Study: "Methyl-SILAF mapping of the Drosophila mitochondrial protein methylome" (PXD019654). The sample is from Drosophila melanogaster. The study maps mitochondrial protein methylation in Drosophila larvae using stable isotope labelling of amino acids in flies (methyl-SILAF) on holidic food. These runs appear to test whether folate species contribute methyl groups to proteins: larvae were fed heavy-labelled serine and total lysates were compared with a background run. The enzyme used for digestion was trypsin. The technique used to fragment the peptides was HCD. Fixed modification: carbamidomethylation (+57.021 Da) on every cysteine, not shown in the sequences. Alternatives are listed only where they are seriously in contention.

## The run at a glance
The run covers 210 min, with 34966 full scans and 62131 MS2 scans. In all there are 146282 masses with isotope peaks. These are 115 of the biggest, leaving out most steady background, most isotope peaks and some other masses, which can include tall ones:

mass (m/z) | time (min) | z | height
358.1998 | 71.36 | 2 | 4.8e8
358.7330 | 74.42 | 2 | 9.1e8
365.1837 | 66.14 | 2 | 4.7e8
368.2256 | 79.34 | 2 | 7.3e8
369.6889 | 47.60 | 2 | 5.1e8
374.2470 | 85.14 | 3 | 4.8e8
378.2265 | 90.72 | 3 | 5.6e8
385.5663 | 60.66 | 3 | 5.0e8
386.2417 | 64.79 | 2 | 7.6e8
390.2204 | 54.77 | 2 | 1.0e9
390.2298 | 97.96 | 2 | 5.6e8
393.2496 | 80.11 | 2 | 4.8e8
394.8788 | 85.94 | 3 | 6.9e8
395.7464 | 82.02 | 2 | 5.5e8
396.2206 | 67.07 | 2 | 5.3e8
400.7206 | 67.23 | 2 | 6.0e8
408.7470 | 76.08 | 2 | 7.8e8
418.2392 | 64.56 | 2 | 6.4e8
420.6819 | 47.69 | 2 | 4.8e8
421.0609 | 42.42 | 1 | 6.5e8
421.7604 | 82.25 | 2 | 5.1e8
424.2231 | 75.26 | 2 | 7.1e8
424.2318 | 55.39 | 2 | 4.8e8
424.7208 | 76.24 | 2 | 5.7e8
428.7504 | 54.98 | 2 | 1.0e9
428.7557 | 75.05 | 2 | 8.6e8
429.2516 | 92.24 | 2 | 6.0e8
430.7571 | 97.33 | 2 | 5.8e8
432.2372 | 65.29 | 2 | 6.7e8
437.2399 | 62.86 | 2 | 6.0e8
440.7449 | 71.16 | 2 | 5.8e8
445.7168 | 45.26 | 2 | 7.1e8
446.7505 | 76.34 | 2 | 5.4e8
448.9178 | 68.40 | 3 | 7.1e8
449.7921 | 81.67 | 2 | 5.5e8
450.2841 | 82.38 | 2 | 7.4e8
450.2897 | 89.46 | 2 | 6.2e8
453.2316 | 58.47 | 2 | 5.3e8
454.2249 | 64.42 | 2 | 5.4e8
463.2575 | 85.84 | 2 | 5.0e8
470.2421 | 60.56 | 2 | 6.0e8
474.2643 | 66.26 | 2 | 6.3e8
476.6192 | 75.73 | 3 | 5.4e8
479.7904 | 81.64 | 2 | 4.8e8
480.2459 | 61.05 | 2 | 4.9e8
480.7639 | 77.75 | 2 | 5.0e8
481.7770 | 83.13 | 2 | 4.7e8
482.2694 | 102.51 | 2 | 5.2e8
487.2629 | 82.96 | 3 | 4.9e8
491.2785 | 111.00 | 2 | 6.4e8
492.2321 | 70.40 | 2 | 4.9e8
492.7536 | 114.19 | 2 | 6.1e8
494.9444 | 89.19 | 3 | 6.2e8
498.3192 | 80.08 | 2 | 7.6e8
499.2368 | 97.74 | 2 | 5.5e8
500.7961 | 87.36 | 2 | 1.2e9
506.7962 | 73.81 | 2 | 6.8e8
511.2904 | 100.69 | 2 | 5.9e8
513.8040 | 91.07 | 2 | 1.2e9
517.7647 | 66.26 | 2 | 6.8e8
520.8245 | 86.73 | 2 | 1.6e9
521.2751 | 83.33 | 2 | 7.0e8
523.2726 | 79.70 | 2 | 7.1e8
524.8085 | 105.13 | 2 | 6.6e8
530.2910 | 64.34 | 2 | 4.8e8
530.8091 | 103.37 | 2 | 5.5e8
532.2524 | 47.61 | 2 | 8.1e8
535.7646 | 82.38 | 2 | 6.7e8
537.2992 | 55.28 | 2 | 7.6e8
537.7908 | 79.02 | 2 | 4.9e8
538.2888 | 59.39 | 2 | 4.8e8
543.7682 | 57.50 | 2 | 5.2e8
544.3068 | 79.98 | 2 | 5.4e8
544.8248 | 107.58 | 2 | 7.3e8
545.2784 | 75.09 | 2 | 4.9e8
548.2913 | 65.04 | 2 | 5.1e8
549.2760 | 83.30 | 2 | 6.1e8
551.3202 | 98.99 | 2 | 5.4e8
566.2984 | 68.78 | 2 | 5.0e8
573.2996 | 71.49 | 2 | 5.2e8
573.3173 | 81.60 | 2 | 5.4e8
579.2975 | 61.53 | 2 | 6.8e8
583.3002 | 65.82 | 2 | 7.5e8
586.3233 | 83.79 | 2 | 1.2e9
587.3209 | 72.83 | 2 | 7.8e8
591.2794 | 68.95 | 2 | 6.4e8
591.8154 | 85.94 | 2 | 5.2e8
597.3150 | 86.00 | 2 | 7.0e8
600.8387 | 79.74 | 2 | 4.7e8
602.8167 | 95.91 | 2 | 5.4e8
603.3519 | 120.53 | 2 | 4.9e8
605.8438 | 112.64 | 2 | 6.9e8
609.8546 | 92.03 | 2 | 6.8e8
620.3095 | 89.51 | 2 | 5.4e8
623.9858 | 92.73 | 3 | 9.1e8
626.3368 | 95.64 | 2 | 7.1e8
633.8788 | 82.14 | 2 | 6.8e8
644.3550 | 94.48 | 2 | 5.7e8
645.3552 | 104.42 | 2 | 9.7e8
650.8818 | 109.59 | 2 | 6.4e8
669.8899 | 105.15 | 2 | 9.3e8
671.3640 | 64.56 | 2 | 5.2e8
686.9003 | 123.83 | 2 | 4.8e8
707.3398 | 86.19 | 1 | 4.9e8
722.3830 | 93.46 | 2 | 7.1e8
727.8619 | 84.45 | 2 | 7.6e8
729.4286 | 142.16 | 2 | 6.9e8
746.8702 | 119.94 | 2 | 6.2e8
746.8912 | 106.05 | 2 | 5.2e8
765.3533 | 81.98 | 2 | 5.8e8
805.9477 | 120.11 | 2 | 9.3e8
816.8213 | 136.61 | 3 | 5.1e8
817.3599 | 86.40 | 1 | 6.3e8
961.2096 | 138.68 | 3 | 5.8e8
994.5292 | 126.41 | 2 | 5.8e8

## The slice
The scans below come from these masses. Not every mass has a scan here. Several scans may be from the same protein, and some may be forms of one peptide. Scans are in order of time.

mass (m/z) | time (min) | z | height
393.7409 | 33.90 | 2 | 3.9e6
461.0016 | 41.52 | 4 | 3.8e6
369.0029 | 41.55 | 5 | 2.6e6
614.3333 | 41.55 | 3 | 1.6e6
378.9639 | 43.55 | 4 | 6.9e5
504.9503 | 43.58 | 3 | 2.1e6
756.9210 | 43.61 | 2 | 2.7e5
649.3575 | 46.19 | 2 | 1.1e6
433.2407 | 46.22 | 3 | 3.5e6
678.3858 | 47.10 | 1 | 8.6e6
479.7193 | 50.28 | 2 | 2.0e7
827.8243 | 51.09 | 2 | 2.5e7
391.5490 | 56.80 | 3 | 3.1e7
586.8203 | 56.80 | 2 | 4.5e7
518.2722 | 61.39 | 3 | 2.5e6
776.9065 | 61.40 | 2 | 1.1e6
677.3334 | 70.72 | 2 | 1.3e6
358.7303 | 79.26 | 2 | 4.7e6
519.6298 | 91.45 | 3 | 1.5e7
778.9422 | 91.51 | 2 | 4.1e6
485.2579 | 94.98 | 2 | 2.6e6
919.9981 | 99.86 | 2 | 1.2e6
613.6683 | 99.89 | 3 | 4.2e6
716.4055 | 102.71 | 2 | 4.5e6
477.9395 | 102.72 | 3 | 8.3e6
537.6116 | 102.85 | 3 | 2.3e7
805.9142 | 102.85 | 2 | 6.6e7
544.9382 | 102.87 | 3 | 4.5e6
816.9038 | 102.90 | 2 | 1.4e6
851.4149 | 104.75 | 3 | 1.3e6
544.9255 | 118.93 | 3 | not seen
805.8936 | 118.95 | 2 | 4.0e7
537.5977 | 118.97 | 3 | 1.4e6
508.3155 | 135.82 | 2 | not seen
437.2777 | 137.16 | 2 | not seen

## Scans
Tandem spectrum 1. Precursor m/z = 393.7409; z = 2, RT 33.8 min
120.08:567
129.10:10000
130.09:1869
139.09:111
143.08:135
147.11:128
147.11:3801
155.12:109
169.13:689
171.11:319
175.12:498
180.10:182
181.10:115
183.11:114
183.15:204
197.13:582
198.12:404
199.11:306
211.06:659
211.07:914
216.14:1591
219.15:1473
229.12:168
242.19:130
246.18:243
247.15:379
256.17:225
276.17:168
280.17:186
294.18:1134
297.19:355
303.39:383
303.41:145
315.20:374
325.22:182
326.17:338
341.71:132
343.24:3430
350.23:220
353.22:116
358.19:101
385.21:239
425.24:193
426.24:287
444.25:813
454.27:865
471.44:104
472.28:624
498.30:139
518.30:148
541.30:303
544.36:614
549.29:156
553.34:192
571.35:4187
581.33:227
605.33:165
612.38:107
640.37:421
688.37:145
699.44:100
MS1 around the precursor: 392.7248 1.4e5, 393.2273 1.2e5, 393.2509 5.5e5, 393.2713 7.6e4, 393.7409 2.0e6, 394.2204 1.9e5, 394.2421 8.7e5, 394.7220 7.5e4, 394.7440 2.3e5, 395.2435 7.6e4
Peaks accounted for: 147.11 = y(1), 246.18 = y(2), 343.24 = y(3), 472.28 = y(4), 571.35 = y(5), 699.44 = y(6), 350.23 = y(6)^2, 216.14 = b(2), 315.20 = b(3), 444.25 = b(4), 541.30 = b(5), 640.37 = b(6), 129.10 = y(1)-H2O, 130.09 = y(1)-NH3, 325.22 = y(3)-H2O, 454.27 = y(4)-H2O, 553.34 = y(5)-H2O, 341.71 = y(6)-NH3^2, 198.12 = b(2)-H2O, 199.11 = b(2)-NH3, 297.19 = b(3)-H2O, 426.24 = b(4)-H2O, 612.38 = a(6), 169.13 = internal-PV-CO, 197.13 = internal-PV, 229.12 = internal-VE, 326.17 = internal-VEP, 425.24 = internal-VEPV
First choice: SKVEPVK, probability 0.99
Source protein: MICOS complex subunit Mic60 (Mitofilin, P91928)

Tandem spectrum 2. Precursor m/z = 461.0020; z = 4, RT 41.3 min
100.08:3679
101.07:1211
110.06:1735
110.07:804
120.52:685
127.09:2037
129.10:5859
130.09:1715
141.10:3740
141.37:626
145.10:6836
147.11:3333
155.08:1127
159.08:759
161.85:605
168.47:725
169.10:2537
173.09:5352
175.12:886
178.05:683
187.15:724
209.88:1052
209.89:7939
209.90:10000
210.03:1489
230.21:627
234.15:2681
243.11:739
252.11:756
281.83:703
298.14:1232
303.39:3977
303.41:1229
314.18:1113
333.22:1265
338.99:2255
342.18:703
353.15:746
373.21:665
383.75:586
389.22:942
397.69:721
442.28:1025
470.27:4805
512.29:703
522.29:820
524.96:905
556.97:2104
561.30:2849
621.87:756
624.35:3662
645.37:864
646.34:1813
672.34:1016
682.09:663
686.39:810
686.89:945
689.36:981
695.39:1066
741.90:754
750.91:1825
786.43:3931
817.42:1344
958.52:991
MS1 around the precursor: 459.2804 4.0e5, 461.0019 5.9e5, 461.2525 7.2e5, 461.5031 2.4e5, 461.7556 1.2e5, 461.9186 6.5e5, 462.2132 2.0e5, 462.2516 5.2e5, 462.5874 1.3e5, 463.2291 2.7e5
Peaks accounted for: 147.11 = y(1), 234.15 = y(2), 333.22 = y(3), 646.34 = y(6), 958.52 = y(9), 621.87 = y(11)^2, 686.39 = y(12)^2, 750.91 = y(13)^2, 786.43 = y(14)^2, 556.97 = y(15)^3, 173.09 = b(2), 129.10 = y(1)-H2O, 130.09 = y(1)-NH3, 741.90 = y(13)-H2O^2, 155.08 = b(2)-H2O, 145.10 = a(2), 298.14 = internal-PAE, 686.89 = y(12)^2 iso1
First choice: ATPAEEKRPSKPSEVSK, probability 0.99
Source protein: MICOS complex subunit Mic60 (Mitofilin, P91928)
Probable co-eluting peptide: KGGAGVPGAQTANQK (3+), giving 314.18 = b(4), 389.22 = y(3), 470.27 = b(6), 561.30 = y(5), 624.35 = b(8), 689.36 = y(6), 695.39 = b(9), 817.42 = y(8)

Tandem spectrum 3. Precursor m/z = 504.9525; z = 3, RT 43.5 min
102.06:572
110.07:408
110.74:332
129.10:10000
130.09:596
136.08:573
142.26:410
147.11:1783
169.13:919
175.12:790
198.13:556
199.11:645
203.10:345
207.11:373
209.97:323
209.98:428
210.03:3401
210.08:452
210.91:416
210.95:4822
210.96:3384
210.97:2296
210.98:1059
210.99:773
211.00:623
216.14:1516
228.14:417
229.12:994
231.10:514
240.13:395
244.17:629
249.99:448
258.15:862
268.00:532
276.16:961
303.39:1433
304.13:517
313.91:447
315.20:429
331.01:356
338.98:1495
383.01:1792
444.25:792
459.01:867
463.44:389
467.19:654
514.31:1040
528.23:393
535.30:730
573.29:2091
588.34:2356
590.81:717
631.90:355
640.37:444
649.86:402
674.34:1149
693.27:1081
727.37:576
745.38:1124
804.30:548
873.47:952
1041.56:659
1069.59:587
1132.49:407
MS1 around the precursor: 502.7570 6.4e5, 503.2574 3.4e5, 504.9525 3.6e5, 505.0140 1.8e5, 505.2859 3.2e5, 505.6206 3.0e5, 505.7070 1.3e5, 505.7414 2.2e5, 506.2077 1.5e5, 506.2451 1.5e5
Relative to scan 1, the neutral mass is about 726.37 Da heavier. Shared peaks include scan 1's b(2), b(3), b(4), b(6) and y(1). Moved by the same mass: that scan's y(3) to 1069.59 (y(10) here).
Peaks accounted for: 147.11 = y(1), 276.16 = y(2), 203.10 = y(3)^2, 573.29 = y(5), 674.34 = y(6), 745.38 = y(7), 873.47 = y(8), 1069.59 = y(10), 535.30 = y(10)^2, 216.14 = b(2), 315.20 = b(3), 444.25 = b(4), 640.37 = b(6), 129.10 = y(1)-H2O, 130.09 = y(1)-NH3, 258.15 = y(2)-H2O, 727.37 = y(7)-H2O, 590.81 = y(11)-H2O^2, 198.13 = b(2)-H2O, 199.11 = b(2)-NH3, 102.06 = immonium E
First choice: SKVEPVKATPAEEK, probability 0.90
Source protein: MICOS complex subunit Mic60 (Mitofilin, P91928)

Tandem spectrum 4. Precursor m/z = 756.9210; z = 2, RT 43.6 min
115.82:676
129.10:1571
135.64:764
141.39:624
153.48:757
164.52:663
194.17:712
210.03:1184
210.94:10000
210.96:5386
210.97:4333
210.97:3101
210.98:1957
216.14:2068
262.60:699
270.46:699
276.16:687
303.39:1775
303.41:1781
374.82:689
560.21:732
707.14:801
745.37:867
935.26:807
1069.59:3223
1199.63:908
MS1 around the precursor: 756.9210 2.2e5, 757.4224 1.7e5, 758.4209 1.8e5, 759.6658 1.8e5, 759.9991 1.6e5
The same neutral mass as scan 3, in a different charge state and at about the same time. Recurring here: that scan's b(2), y(2), y(7) and y(10).
Peaks accounted for: 276.16 = y(2), 745.37 = y(7), 1069.59 = y(10), 216.14 = b(2), 129.10 = y(1)-H2O
First choice: SKVEPVKATPAEEK, probability 0.90
Source protein: MICOS complex subunit Mic60 (Mitofilin, P91928)

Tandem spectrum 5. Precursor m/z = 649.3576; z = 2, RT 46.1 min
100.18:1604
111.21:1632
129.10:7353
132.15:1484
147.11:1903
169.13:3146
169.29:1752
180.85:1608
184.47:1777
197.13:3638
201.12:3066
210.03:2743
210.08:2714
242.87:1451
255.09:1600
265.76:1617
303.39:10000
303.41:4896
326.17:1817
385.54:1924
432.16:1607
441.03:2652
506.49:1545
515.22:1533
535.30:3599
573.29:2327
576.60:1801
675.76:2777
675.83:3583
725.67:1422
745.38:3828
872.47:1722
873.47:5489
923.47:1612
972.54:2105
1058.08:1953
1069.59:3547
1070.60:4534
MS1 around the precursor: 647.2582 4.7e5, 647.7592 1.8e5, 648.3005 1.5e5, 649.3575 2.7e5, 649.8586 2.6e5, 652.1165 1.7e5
Against scan 3, this peptide measures about 215.14 Da lighter. The peaks in common include scan 3's y(1), y(5), y(7), y(8), y(10) and y(10)^2.
Peaks accounted for: 147.11 = y(1), 573.29 = y(5), 745.38 = y(7), 873.47 = y(8), 972.54 = y(9), 1069.59 = y(10), 535.30 = y(10)^2, 326.17 = b(3), 129.10 = y(1)-H2O, 201.12 = a(2), 1070.60 = y(10) iso1
First choice: VEPVKATPAEEK, probability 0.99
Source protein: MICOS complex subunit Mic60 (Mitofilin, P91928)

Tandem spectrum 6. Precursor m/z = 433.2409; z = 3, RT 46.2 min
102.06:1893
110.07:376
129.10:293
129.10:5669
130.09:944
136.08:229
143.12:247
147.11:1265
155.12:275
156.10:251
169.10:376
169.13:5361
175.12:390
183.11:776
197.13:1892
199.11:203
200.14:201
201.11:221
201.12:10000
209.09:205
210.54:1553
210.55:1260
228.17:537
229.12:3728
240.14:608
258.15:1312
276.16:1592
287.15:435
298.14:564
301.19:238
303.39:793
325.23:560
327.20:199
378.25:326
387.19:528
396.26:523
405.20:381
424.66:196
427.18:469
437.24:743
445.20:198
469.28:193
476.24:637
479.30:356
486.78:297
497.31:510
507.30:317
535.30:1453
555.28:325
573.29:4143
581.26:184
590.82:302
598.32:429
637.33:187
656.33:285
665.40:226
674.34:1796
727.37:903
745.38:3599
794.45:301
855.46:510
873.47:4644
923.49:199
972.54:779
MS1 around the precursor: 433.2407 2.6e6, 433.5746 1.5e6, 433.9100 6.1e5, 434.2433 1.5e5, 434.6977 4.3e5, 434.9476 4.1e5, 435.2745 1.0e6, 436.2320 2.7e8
Same neutral mass as scan 5, at another charge and at about the same time. Recurring here: scan 5's y(1), y(5), y(7), y(8), y(9) and y(10)^2.
Peaks accounted for: 147.11 = y(1), 276.16 = y(2), 405.20 = y(3), 476.24 = y(4), 573.29 = y(5), 287.15 = y(5)^2, 674.34 = y(6), 745.38 = y(7), 873.47 = y(8), 437.24 = y(8)^2, 972.54 = y(9), 486.78 = y(9)^2, 535.30 = y(10)^2, 229.12 = b(2), 129.10 = y(1)-H2O, 130.09 = y(1)-NH3, 258.15 = y(2)-H2O, 387.19 = y(3)-H2O, 555.28 = y(5)-H2O, 656.33 = y(6)-H2O, 727.37 = y(7)-H2O, 855.46 = y(8)-H2O, 590.82 = y(11)-H2O^2, 201.12 = a(2), 169.10 = internal-PA, 169.13 = internal-PV-CO, 197.13 = internal-PV, 199.11 = internal-TP, 200.14 = internal-KA, 228.17 = internal-VK, 298.14 = internal-PAE, 301.19 = internal-KAT, 325.23 = internal-PVK, 396.26 = internal-PVKA, 427.18 = internal-PAEE, 497.31 = internal-PVKAT, 102.06 = immonium E
First choice: VEPVKATPAEEK, probability 0.99
Source protein: MICOS complex subunit Mic60 (Mitofilin, P91928)

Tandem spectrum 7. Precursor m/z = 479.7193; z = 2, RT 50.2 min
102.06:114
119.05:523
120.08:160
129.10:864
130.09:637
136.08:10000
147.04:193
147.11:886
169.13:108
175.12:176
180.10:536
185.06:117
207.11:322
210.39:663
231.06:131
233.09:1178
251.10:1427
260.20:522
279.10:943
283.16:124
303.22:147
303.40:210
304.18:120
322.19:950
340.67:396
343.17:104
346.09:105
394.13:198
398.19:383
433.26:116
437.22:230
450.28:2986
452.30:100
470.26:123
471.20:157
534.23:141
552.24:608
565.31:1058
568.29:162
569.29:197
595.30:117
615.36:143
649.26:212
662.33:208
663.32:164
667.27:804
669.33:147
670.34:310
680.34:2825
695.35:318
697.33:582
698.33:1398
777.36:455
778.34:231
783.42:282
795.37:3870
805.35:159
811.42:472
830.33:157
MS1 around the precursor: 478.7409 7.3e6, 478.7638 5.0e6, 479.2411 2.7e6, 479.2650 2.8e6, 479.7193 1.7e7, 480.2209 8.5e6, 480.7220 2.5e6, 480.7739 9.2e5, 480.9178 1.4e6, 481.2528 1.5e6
Peaks accounted for: 147.11 = y(1), 303.22 = y(2), 450.28 = y(3), 565.31 = y(4), 283.16 = y(4)^2, 680.34 = y(5), 340.67 = y(5)^2, 795.37 = y(6), 398.19 = y(6)^2, 279.10 = b(2), 394.13 = b(3), 129.10 = y(1)-H2O, 130.09 = y(1)-NH3, 433.26 = y(3)-NH3, 662.33 = y(5)-H2O, 663.32 = y(5)-NH3, 777.36 = y(6)-H2O, 778.34 = y(6)-NH3, 251.10 = a(2), 471.20 = p-NH3^2, 231.06 = internal-DD, 304.18 = internal-FR, 346.09 = internal-DDD, 534.23 = internal-DDFR, 120.08 = immonium F, 136.08 = immonium Y
First choice: YDDDFRK, probability 0.99
Source protein: MICOS complex subunit Mic60 (Mitofilin, P91928)

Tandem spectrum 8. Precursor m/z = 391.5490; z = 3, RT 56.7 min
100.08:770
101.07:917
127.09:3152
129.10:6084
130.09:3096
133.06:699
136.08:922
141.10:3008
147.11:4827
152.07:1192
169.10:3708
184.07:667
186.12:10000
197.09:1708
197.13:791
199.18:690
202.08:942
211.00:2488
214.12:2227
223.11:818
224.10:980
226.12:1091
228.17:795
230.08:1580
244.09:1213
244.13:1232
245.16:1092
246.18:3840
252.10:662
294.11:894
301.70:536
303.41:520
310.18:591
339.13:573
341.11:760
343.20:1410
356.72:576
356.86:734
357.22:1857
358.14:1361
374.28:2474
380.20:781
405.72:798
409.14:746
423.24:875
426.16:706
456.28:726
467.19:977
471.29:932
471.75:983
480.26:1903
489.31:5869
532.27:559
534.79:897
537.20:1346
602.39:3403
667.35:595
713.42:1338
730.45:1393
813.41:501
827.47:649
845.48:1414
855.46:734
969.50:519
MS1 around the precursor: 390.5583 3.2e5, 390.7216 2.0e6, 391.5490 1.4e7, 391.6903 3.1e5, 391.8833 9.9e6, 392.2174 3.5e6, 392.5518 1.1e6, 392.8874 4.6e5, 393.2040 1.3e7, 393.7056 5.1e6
Peaks accounted for: 147.11 = y(1), 246.18 = y(2), 374.28 = y(3), 489.31 = y(4), 245.16 = y(4)^2, 602.39 = y(5), 301.70 = y(5)^2, 730.45 = y(6), 845.48 = y(7), 423.24 = y(7)^2, 480.26 = y(8)^2, 214.12 = b(2), 129.10 = y(1)-H2O, 130.09 = y(1)-NH3, 228.17 = y(2)-H2O, 471.29 = y(4)-H2O, 713.42 = y(6)-NH3, 356.72 = y(6)-H2O^2, 357.22 = y(6)-NH3^2, 827.47 = y(7)-H2O, 471.75 = y(8)-NH3^2, 197.09 = b(2)-NH3, 426.16 = b(4)-NH3, 186.12 = a(2), 202.08 = internal-ND-CO, 230.08 = internal-ND, 244.09 = internal-DQ, 244.13 = internal-DK, 343.20 = internal-DKV, 358.14 = internal-NDQ, 456.28 = internal-IDKV, 101.07 = immonium Q
First choice: NVNDQIDKVK, probability 0.99
Source protein: MICOS complex subunit Mic60 (Mitofilin, P91928)

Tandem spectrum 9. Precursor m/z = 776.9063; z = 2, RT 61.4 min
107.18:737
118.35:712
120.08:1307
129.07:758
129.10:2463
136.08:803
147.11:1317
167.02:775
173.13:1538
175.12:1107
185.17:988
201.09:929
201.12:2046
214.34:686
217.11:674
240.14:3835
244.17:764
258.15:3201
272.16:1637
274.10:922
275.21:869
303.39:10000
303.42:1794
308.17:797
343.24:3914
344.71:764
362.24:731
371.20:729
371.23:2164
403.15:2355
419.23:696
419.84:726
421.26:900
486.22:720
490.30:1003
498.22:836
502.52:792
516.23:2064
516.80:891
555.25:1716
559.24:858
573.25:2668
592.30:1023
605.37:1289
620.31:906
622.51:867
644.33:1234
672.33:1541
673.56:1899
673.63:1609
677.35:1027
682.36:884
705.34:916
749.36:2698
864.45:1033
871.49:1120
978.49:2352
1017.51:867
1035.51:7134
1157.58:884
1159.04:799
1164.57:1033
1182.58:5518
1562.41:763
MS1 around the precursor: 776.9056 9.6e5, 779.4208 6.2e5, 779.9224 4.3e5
Peaks accounted for: 147.11 = y(1), 275.21 = y(2), 362.24 = y(3), 605.37 = y(5), 864.45 = y(8), 978.49 = y(10), 1035.51 = y(11), 1182.58 = y(12), 201.12 = b(2), 258.15 = b(3), 371.23 = b(4), 129.10 = y(1)-H2O, 1017.51 = y(11)-H2O, 1164.57 = y(12)-H2O, 240.14 = b(3)-H2O, 173.13 = a(2), 343.24 = a(4), 272.16 = internal-TGL, 419.23 = internal-TGLF, 120.08 = immonium F
First choice: VTGLFGGGSGDDKSKK, probability 0.99
Source protein: MICOS complex subunit Mic60 (Mitofilin, P91928)

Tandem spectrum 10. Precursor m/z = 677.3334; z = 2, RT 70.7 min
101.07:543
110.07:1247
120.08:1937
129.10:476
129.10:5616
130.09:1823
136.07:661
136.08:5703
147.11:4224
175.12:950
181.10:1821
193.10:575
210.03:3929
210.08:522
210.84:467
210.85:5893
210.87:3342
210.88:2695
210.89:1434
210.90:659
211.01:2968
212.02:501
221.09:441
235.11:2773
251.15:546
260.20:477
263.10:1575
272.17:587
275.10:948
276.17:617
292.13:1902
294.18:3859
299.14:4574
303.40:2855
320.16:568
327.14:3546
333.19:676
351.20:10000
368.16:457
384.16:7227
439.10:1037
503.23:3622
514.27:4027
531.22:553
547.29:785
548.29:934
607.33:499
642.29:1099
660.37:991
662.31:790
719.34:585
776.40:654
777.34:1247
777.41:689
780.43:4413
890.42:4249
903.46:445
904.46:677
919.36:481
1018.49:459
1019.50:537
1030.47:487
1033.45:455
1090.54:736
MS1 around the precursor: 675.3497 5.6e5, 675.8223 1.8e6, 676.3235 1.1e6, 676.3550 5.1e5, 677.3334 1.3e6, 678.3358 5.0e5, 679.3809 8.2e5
Peaks accounted for: no assignments
First choice: unknown

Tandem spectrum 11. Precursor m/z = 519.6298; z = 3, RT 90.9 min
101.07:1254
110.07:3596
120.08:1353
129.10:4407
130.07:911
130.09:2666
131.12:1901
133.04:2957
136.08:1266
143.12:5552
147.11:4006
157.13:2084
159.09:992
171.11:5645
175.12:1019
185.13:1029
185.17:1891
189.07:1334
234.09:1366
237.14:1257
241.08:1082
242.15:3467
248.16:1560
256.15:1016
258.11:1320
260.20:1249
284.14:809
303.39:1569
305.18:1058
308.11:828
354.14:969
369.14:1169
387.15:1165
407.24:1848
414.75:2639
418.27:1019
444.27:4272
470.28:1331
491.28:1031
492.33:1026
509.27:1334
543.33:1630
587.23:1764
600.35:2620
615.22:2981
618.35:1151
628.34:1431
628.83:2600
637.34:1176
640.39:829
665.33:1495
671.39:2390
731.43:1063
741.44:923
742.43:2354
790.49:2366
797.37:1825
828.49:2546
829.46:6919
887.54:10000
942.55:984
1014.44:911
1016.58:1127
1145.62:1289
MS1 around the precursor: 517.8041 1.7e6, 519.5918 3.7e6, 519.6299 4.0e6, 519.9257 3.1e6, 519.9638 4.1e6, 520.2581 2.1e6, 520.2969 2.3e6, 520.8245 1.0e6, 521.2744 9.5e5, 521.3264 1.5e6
Peaks accounted for: 147.11 = y(1), 248.16 = y(2), 418.27 = y(4), 790.49 = y(7), 887.54 = y(8), 444.27 = y(8)^2, 1016.58 = y(9), 1145.62 = y(10), 637.34 = y(11)^2, 171.11 = b(2), 129.10 = y(1)-H2O, 130.09 = y(1)-NH3, 628.34 = y(11)-H2O^2, 628.83 = y(11)-NH3^2, 143.12 = a(2), 369.14 = internal-QEE-H2O, 387.15 = internal-QEE, 470.28 = internal-PPFK, 640.39 = internal-PPFKGI, 101.07 = immonium Q, 120.08 = immonium F
First choice: VALQEEPPFKGITK, probability 0.99
Source protein: MICOS complex subunit Mic60 (Mitofilin, P91928)
Probable co-eluting peptide: CTTDHISAAGPWLK (3+), giving 260.20 = y(2), 543.33 = y(4), 600.35 = y(5), 615.22 = b(5), 671.39 = y(6), 742.43 = y(7), 829.46 = y(8), 942.55 = y(9), 1014.44 = b(10)

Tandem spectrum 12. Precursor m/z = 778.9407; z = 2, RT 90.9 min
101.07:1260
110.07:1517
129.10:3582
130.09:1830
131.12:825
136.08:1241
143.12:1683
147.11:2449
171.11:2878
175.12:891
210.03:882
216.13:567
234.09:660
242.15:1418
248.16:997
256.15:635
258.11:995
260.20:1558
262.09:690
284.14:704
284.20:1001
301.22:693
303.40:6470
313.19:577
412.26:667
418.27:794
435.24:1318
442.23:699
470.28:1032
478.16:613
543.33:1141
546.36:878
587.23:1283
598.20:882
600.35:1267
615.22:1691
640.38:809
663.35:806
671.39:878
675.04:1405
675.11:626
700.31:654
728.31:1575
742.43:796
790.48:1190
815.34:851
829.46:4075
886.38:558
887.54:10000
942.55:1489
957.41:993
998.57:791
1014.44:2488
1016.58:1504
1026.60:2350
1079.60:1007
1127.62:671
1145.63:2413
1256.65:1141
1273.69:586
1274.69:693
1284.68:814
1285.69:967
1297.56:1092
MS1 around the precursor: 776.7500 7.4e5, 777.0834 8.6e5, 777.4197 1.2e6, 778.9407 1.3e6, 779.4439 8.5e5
The same neutral mass as scan 11, at another charge and at about the same time. Recurring here: scan 11's b(2), y(1), y(2), y(4), y(7), y(8), y(9) and y(10).
Peaks accounted for: 147.11 = y(1), 248.16 = y(2), 418.27 = y(4), 546.36 = y(5), 790.48 = y(7), 887.54 = y(8), 1016.58 = y(9), 1145.63 = y(10), 1273.69 = y(11), 171.11 = b(2), 284.20 = b(3), 412.26 = b(4), 129.10 = y(1)-H2O, 130.09 = y(1)-NH3, 998.57 = y(9)-H2O, 1127.62 = y(10)-H2O, 1256.65 = y(11)-NH3, 143.12 = a(2), 313.19 = internal-ALQ, 442.23 = internal-ALQE, 470.28 = internal-PPFK, 640.38 = internal-PPFKGI, 101.07 = immonium Q, 1274.69 = y(11) iso1
First choice: VALQEEPPFKGITK, probability 0.99
Source protein: MICOS complex subunit Mic60 (Mitofilin, P91928)
Probable co-eluting peptide: CTTDHISAAGPWLK (2+), giving 260.20 = y(2), 262.09 = b(2), 478.16 = b(4), 543.33 = y(4), 600.35 = y(5), 615.22 = b(5), 671.39 = y(6), 728.31 = b(6), 742.43 = y(7), 815.34 = b(7), 829.46 = y(8), 886.38 = b(8), 942.55 = y(9), 957.41 = b(9), 1014.44 = b(10), 1079.60 = y(10), 1297.56 = b(12)

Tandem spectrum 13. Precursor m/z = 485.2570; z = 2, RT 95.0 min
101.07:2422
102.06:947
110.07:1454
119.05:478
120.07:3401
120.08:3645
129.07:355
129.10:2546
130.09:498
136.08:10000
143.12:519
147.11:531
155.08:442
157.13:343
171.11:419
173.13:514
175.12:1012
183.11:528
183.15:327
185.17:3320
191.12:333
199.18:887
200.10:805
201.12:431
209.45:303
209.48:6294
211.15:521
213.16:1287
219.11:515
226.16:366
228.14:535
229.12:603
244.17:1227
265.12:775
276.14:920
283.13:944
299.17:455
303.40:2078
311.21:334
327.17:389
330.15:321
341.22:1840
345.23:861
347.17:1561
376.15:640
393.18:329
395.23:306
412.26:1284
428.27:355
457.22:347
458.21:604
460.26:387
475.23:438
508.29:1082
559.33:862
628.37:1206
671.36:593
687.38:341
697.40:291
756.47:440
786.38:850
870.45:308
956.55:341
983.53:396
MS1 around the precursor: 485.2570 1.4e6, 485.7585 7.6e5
Peaks accounted for: 120.07 = y(1), 283.13 = y(2), 213.16 = b(2), 341.22 = b(3), 412.26 = b(4), 559.33 = b(5), 687.38 = b(6), 102.06 = y(1)-H2O, 265.12 = y(2)-H2O, 393.18 = y(3)-H2O, 395.23 = b(4)-NH3, 185.17 = a(2), 191.12 = internal-AF-CO, 200.10 = internal-QA, 219.11 = internal-AF, 228.14 = internal-VQ, 276.14 = internal-FQ, 299.17 = internal-VQA, 347.17 = internal-QAF, 475.23 = internal-QAFQ, 101.07 = immonium Q, 120.08 = immonium F, 136.08 = immonium Y
First choice: LVQAFQYT, probability 0.99
Source protein: Peroxiredoxin 2 (Prx2, Q9V3P0)

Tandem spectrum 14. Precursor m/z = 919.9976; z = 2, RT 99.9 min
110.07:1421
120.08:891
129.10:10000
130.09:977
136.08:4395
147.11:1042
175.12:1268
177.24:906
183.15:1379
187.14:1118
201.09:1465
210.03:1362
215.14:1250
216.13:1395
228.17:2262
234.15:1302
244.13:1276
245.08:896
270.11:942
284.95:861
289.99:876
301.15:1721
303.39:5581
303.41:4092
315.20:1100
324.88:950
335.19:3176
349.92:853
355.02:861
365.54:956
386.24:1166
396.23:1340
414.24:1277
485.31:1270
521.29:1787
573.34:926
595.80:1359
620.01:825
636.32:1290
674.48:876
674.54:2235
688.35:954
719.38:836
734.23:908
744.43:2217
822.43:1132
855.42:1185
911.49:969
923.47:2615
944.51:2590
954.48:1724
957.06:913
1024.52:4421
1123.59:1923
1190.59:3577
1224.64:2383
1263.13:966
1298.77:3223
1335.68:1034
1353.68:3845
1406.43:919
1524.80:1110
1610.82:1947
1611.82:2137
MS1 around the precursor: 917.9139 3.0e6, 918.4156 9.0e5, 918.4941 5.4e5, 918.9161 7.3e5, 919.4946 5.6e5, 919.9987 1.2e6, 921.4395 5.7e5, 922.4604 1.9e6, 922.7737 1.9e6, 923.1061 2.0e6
Peaks accounted for: 147.11 = y(1), 234.15 = y(2), 335.19 = y(3), 521.29 = y(5), 636.32 = y(6), 923.47 = y(9), 1024.52 = y(10), 1123.59 = y(11), 1224.64 = y(12), 1353.68 = y(13), 1610.82 = y(16), 228.17 = b(2), 315.20 = b(3), 485.31 = b(5), 129.10 = y(1)-H2O, 130.09 = y(1)-NH3, 216.13 = y(2)-H2O, 1335.68 = y(13)-H2O, 386.24 = internal-KSGI, 1611.82 = y(16) iso1
First choice: VKSGIETVTSTVDSVTSK as its M+1 isotope, probability 0.99
Source protein: MICOS complex subunit Mic60 (Mitofilin, P91928)

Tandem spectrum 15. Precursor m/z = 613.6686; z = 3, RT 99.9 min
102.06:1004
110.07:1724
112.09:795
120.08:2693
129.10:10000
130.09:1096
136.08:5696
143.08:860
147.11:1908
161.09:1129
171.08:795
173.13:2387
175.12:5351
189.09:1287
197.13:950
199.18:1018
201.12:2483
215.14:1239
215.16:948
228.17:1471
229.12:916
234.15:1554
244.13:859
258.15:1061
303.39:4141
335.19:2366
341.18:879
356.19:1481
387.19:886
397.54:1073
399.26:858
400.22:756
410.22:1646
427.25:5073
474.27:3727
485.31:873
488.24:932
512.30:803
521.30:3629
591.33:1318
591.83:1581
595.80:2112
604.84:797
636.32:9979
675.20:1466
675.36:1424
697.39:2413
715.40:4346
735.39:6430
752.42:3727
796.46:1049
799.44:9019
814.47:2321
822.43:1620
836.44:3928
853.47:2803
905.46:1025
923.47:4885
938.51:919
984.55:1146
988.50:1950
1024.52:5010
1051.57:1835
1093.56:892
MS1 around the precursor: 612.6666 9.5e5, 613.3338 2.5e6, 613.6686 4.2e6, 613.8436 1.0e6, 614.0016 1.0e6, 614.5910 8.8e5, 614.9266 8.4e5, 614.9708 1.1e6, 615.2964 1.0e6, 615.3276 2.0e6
Peaks accounted for: 147.11 = y(1), 234.15 = y(2), 335.19 = y(3), 521.30 = y(5), 636.32 = y(6), 735.39 = y(7), 836.44 = y(8), 923.47 = y(9), 1024.52 = y(10), 228.17 = b(2), 485.31 = b(5), 715.40 = b(7), 814.47 = b(8), 129.10 = y(1)-H2O, 130.09 = y(1)-NH3, 905.46 = y(9)-H2O, 697.39 = b(7)-H2O, 796.46 = b(8)-H2O, 984.55 = b(10)-H2O, 258.15 = internal-SGI, 387.19 = internal-SGIE, 102.06 = immonium E
First choice: VKSGIETVTSTVDSVTSK as its M+1 isotope, probability 0.99
Source protein: MICOS complex subunit Mic60 (Mitofilin, P91928)

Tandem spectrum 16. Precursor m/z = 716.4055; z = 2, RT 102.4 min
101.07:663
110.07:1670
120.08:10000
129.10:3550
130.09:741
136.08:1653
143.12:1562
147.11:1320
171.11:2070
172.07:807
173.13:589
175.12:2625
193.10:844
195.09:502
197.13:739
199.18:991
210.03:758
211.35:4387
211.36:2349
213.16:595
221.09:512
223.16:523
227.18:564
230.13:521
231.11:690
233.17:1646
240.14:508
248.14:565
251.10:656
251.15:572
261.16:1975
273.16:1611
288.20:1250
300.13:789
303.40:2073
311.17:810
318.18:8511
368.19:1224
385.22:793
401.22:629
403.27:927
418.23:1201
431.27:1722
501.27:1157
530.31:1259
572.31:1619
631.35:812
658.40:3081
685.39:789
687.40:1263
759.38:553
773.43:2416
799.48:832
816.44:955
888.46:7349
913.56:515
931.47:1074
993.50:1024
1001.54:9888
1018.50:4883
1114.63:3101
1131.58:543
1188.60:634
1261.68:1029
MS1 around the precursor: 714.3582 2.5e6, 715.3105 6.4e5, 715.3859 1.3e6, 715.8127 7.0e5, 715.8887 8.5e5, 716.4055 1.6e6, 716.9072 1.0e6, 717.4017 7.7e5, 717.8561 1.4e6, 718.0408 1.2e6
Peaks accounted for: 175.12 = y(1), 288.20 = y(2), 530.31 = y(4), 658.40 = y(5), 773.43 = y(6), 888.46 = y(7), 1001.54 = y(8), 501.27 = y(8)^2, 1114.63 = y(9), 1261.68 = y(10), 631.35 = y(10)^2, 171.11 = b(2), 318.18 = b(3), 431.27 = b(4), 385.22 = y(3)-NH3, 143.12 = a(2), 403.27 = a(4), 199.18 = internal-II-CO, 227.18 = internal-II, 233.17 = internal-LF-CO, 261.16 = internal-LF, 101.07 = immonium Q, 120.08 = immonium F
First choice: GLFIIDDKQNLR, probability 0.99
Source protein: Peroxiredoxin 2 (Prx2, Q9V3P0)

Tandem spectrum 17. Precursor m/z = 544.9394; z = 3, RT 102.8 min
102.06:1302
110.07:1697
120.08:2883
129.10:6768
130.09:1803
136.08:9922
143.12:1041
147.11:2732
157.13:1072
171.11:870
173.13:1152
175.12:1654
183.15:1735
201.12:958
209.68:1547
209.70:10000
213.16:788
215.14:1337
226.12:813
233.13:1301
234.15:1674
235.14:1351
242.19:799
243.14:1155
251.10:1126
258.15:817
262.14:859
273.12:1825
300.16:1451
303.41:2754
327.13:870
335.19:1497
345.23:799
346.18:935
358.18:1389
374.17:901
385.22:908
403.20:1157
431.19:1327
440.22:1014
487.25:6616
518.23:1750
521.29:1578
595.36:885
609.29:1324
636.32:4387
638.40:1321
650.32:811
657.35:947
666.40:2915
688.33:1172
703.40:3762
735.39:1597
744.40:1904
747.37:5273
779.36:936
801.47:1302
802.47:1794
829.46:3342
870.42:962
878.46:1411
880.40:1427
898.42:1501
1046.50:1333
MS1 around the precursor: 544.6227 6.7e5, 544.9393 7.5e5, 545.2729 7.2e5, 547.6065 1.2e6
Peaks accounted for: 147.11 = y(1), 234.15 = y(2), 335.19 = y(3), 521.29 = y(5), 636.32 = y(6), 735.39 = y(7), 688.33 = y(13)^2, 258.15 = b(3), 609.29 = b(6), 898.42 = b(9), 129.10 = y(1)-H2O, 130.09 = y(1)-NH3, 779.36 = b(8)-H2O, 880.40 = b(9)-H2O, 870.42 = a(9)
First choice: SGIETVTSTVDSVTSK + a sodium ion in place of a proton (+21.982 Da) (site open), probability 0.90
Source protein: MICOS complex subunit Mic60 (Mitofilin, P91928)

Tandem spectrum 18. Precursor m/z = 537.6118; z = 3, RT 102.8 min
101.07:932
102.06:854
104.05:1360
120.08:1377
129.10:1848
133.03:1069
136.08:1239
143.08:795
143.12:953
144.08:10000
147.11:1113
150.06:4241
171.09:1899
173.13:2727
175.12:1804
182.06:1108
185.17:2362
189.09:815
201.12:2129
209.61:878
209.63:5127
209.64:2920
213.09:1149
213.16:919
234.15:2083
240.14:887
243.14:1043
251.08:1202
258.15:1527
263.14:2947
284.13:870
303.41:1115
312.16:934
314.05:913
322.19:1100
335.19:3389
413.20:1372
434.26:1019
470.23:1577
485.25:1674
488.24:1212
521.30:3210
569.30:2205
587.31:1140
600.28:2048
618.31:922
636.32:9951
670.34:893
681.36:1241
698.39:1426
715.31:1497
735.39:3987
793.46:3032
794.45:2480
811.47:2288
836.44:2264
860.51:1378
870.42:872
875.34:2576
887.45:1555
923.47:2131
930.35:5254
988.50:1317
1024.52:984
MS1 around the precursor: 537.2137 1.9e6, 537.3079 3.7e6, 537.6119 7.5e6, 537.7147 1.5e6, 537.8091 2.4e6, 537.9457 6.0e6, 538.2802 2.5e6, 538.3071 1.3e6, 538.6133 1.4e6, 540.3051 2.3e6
Compared with scan 17, the neutral mass is about 21.98 Da lighter. Recurring here: scan 17's b(3), y(1), y(2), y(3), y(5), y(6) and y(7). Shifted by that mass: scan 17's b(6) to 587.31.
Peaks accounted for: 147.11 = y(1), 234.15 = y(2), 335.19 = y(3), 434.26 = y(4), 521.30 = y(5), 636.32 = y(6), 735.39 = y(7), 836.44 = y(8), 923.47 = y(9), 1024.52 = y(10), 258.15 = b(3), 488.24 = b(5), 587.31 = b(6), 129.10 = y(1)-H2O, 618.31 = y(6)-H2O, 240.14 = b(3)-H2O, 470.23 = b(5)-H2O, 569.30 = b(6)-H2O, 670.34 = b(7)-H2O, 102.06 = immonium E
First choice: SGIETVTSTVDSVTSK, probability 0.99
Source protein: MICOS complex subunit Mic60 (Mitofilin, P91928)

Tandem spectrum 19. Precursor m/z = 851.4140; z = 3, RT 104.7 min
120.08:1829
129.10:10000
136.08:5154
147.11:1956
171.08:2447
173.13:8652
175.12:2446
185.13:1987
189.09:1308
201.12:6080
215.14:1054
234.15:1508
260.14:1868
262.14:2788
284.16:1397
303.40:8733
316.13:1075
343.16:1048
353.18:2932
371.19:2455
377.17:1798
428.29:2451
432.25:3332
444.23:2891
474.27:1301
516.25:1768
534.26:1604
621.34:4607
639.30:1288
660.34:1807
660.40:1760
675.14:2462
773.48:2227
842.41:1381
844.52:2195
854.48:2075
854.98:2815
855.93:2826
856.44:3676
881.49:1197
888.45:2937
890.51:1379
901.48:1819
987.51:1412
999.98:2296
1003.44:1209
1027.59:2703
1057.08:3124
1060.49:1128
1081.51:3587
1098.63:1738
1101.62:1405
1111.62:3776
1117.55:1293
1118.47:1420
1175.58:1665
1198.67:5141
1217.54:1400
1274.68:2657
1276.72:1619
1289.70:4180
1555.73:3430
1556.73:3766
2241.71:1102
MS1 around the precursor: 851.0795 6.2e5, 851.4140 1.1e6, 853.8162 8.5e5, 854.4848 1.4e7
Peaks accounted for: 147.11 = y(1), 262.14 = y(2), 377.17 = y(3), 189.09 = y(3)^2, 639.30 = y(5), 1003.44 = y(8), 1118.47 = y(9), 1217.54 = y(10), 1555.73 = y(13), 842.41 = y(14)^2, 999.98 = y(17)^2, 1081.51 = y(18)^2, 201.12 = b(2), 129.10 = y(1)-H2O, 284.16 = b(3)-H2O, 371.19 = b(4)-H2O, 534.26 = b(5)-H2O, 173.13 = a(2), 316.13 = internal-PSM, 444.23 = internal-PSMK, 136.08 = immonium Y, 1556.73 = y(13) iso1
First choice: SLTSYPSMKPQLVN(+0.98)NYSYVDDK as its M+2 isotope, probability 0.90
Source protein: Protein dj-1beta (dj-1beta, Q9VA37)

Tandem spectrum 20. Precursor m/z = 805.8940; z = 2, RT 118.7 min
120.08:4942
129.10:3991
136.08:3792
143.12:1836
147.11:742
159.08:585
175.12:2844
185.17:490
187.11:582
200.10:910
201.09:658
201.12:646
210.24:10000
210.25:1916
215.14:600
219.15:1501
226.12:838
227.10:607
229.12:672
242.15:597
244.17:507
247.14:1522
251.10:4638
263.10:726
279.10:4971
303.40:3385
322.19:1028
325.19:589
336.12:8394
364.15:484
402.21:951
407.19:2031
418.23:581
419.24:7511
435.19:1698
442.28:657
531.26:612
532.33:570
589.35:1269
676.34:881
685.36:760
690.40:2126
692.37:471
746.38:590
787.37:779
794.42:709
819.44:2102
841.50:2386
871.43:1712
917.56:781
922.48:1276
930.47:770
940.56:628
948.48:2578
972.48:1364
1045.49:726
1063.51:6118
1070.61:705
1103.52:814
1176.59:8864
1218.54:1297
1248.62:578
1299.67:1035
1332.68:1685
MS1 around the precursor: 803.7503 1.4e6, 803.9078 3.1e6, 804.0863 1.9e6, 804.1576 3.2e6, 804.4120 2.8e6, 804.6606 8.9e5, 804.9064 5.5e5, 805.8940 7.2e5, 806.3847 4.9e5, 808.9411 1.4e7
Peaks accounted for: 175.12 = y(1), 322.19 = y(2), 419.24 = y(3), 532.33 = y(4), 589.35 = y(5), 690.40 = y(6), 819.44 = y(7), 948.48 = y(8), 1063.51 = y(9), 1176.59 = y(10), 1332.68 = y(12), 279.10 = b(2), 336.12 = b(3), 435.19 = b(4), 402.21 = y(3)-NH3, 930.47 = y(8)-H2O, 1045.49 = y(9)-H2O, 251.10 = a(2), 407.19 = a(4), 159.08 = internal-TG, 201.12 = internal-LD-CO, 229.12 = internal-LD, 120.08 = immonium F, 136.08 = immonium Y
First choice: DYGVLDEETGIPFR, probability 0.99
Source protein: Peroxiredoxin 2 (Prx2, Q9V3P0)

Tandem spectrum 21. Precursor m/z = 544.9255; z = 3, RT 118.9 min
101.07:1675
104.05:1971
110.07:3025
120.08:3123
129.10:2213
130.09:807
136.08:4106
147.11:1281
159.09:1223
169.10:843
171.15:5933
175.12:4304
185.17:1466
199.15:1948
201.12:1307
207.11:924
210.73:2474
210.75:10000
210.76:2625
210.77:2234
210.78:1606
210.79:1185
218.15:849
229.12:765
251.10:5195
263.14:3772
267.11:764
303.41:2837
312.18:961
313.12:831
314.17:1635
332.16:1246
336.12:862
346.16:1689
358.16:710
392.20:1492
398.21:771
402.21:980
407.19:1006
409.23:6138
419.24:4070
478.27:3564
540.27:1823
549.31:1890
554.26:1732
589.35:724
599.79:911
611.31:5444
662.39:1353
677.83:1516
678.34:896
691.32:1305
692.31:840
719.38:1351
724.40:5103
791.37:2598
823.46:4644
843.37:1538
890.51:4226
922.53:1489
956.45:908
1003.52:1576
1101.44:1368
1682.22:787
Against scan 20, this peptide measures about 21.98 Da heavier. The peaks in common include scan 20's b(3), y(1), y(3) and y(5).
Peaks accounted for: 175.12 = y(1), 419.24 = y(3), 589.35 = y(5), 599.79 = y(10)^2, 677.83 = y(12)^2, 336.12 = b(3), 1101.44 = b(10), 402.21 = y(3)-NH3, 251.10 = a(2), 120.08 = immonium F, 136.08 = immonium Y
First choice: DYGVLDEETGIPFR plus a sodium ion in place of a proton (+21.982 Da), site not determined, probability 0.75
Source protein: Peroxiredoxin 2 (Prx2, Q9V3P0), if the peptide is right

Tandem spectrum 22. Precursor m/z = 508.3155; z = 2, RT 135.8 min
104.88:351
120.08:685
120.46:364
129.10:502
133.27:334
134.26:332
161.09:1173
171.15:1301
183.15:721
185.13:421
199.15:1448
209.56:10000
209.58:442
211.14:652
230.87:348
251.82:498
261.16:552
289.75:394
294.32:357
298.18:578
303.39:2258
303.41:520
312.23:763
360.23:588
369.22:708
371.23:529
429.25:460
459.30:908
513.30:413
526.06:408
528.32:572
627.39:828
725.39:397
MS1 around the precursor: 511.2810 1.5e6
Peaks accounted for: 161.09 = y(2), 371.23 = y(4), 199.15 = b(2), 312.23 = b(3), 459.30 = b(4), 627.39 = b(6)-H2O, 171.15 = a(2), 298.18 = internal-SPL, 360.23 = internal-VLF, 369.22 = internal-SPLA, 120.08 = immonium F
First choice: VVLFVSPLAA, probability 0.99
Source protein: MICOS complex subunit Mic60 (Mitofilin, P91928)

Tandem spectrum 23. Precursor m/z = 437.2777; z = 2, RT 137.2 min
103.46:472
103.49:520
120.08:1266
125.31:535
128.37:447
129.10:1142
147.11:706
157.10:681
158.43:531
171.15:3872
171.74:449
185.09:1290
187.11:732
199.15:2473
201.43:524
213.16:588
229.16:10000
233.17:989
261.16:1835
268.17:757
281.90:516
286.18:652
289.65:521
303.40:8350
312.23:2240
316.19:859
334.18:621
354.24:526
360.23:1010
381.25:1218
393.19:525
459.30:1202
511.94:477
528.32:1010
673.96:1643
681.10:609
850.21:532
Relative to scan 22, the neutral mass is about 142.08 Da lighter. Shared peaks include that scan's b(2), b(3) and b(4). Moved by the same mass: scan 22's y(4) to 229.16 (y(2) here).
Peaks accounted for: 229.16 = y(2), 316.19 = y(3), 199.15 = b(2), 312.23 = b(3), 459.30 = b(4), 171.15 = a(2), 157.10 = internal-SP-CO, 185.09 = internal-SP, 187.11 = internal-VS, 213.16 = internal-VL, 233.17 = internal-LF-CO, 261.16 = internal-LF, 334.18 = internal-FVS, 360.23 = internal-VLF, 120.08 = immonium F
First choice: VVLFVSPL, probability 0.98
Source protein: MICOS complex subunit Mic60 (Mitofilin, P91928)

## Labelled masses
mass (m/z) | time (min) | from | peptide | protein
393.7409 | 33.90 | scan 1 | SKVEPVK | Mitofilin
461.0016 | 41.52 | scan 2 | ATPAEEKRPSKPSEVSK | Mitofilin
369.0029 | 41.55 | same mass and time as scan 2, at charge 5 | ATPAEEKRPSKPSEVSK | Mitofilin
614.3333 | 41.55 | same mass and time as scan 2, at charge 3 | ATPAEEKRPSKPSEVSK | Mitofilin
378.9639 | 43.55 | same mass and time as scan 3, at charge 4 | SKVEPVKATPAEEK | Mitofilin
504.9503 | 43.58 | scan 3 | SKVEPVKATPAEEK | Mitofilin
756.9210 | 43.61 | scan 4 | SKVEPVKATPAEEK | Mitofilin
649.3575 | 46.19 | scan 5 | VEPVKATPAEEK | Mitofilin
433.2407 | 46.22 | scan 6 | VEPVKATPAEEK | Mitofilin
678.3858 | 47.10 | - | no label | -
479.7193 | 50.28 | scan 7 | YDDDFRK | Mitofilin
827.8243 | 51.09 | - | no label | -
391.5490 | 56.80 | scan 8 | NVNDQIDKVK | Mitofilin
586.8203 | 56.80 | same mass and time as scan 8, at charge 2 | NVNDQIDKVK | Mitofilin
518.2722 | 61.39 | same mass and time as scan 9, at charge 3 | VTGLFGGGSGDDKSKK | Mitofilin
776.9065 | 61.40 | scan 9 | VTGLFGGGSGDDKSKK | Mitofilin
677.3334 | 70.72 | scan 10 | no label | -
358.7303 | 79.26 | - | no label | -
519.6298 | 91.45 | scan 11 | VALQEEPPFKGITK | Mitofilin
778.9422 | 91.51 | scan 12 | VALQEEPPFKGITK | Mitofilin
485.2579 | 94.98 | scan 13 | LVQAFQYT | Prx2
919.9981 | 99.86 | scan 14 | VKSGIETVTSTVDSVTSK as its M+1 isotope | Mitofilin
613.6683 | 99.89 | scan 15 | VKSGIETVTSTVDSVTSK as its M+1 isotope | Mitofilin
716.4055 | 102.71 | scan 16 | GLFIIDDKQNLR | Prx2
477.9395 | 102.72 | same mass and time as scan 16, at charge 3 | GLFIIDDKQNLR | Prx2
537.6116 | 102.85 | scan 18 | SGIETVTSTVDSVTSK | Mitofilin
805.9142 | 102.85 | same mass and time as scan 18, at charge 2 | SGIETVTSTVDSVTSK | Mitofilin
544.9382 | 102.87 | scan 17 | SGIETVTSTVDSVTSK with a sodium ion in place of a proton (+21.982 Da); the site is not settled | Mitofilin
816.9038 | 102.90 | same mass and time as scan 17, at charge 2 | SGIETVTSTVDSVTSK with a sodium ion in place of a proton (+21.982 Da) (unlocalised) | Mitofilin
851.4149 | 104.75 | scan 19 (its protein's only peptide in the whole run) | SLTSYPSMKPQLVN(+0.98)NYSYVDDK as its M+2 isotope | dj-1beta (rests on one peptide)
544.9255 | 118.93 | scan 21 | DYGVLDEETGIPFR with a sodium ion in place of a proton (+21.982 Da) (unlocalised) (uncertain) | Prx2, if the peptide is right
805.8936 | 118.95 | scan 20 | DYGVLDEETGIPFR | Prx2
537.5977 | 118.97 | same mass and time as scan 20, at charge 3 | DYGVLDEETGIPFR | Prx2
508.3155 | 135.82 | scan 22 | VVLFVSPLAA | Mitofilin
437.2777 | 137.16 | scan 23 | VVLFVSPL | Mitofilin

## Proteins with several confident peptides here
- Scans 1, 2, 3, 4, 5, 6, 7, 8, 9, 11, 12, 14, 15, 17, 18, 22 and 23: 12 peptides of MICOS complex subunit Mic60 (Mitofilin, P91928). These scans cover residues 74-83, 93-99 and 114-193 of its 739 residues.
- Scans 13, 16 and 20: 3 peptides of Peroxiredoxin 2 (Prx2, Q9V3P0). These scans cover residues 110-135 and 154-161 of its 194 residues. Scan 21 may belong here too.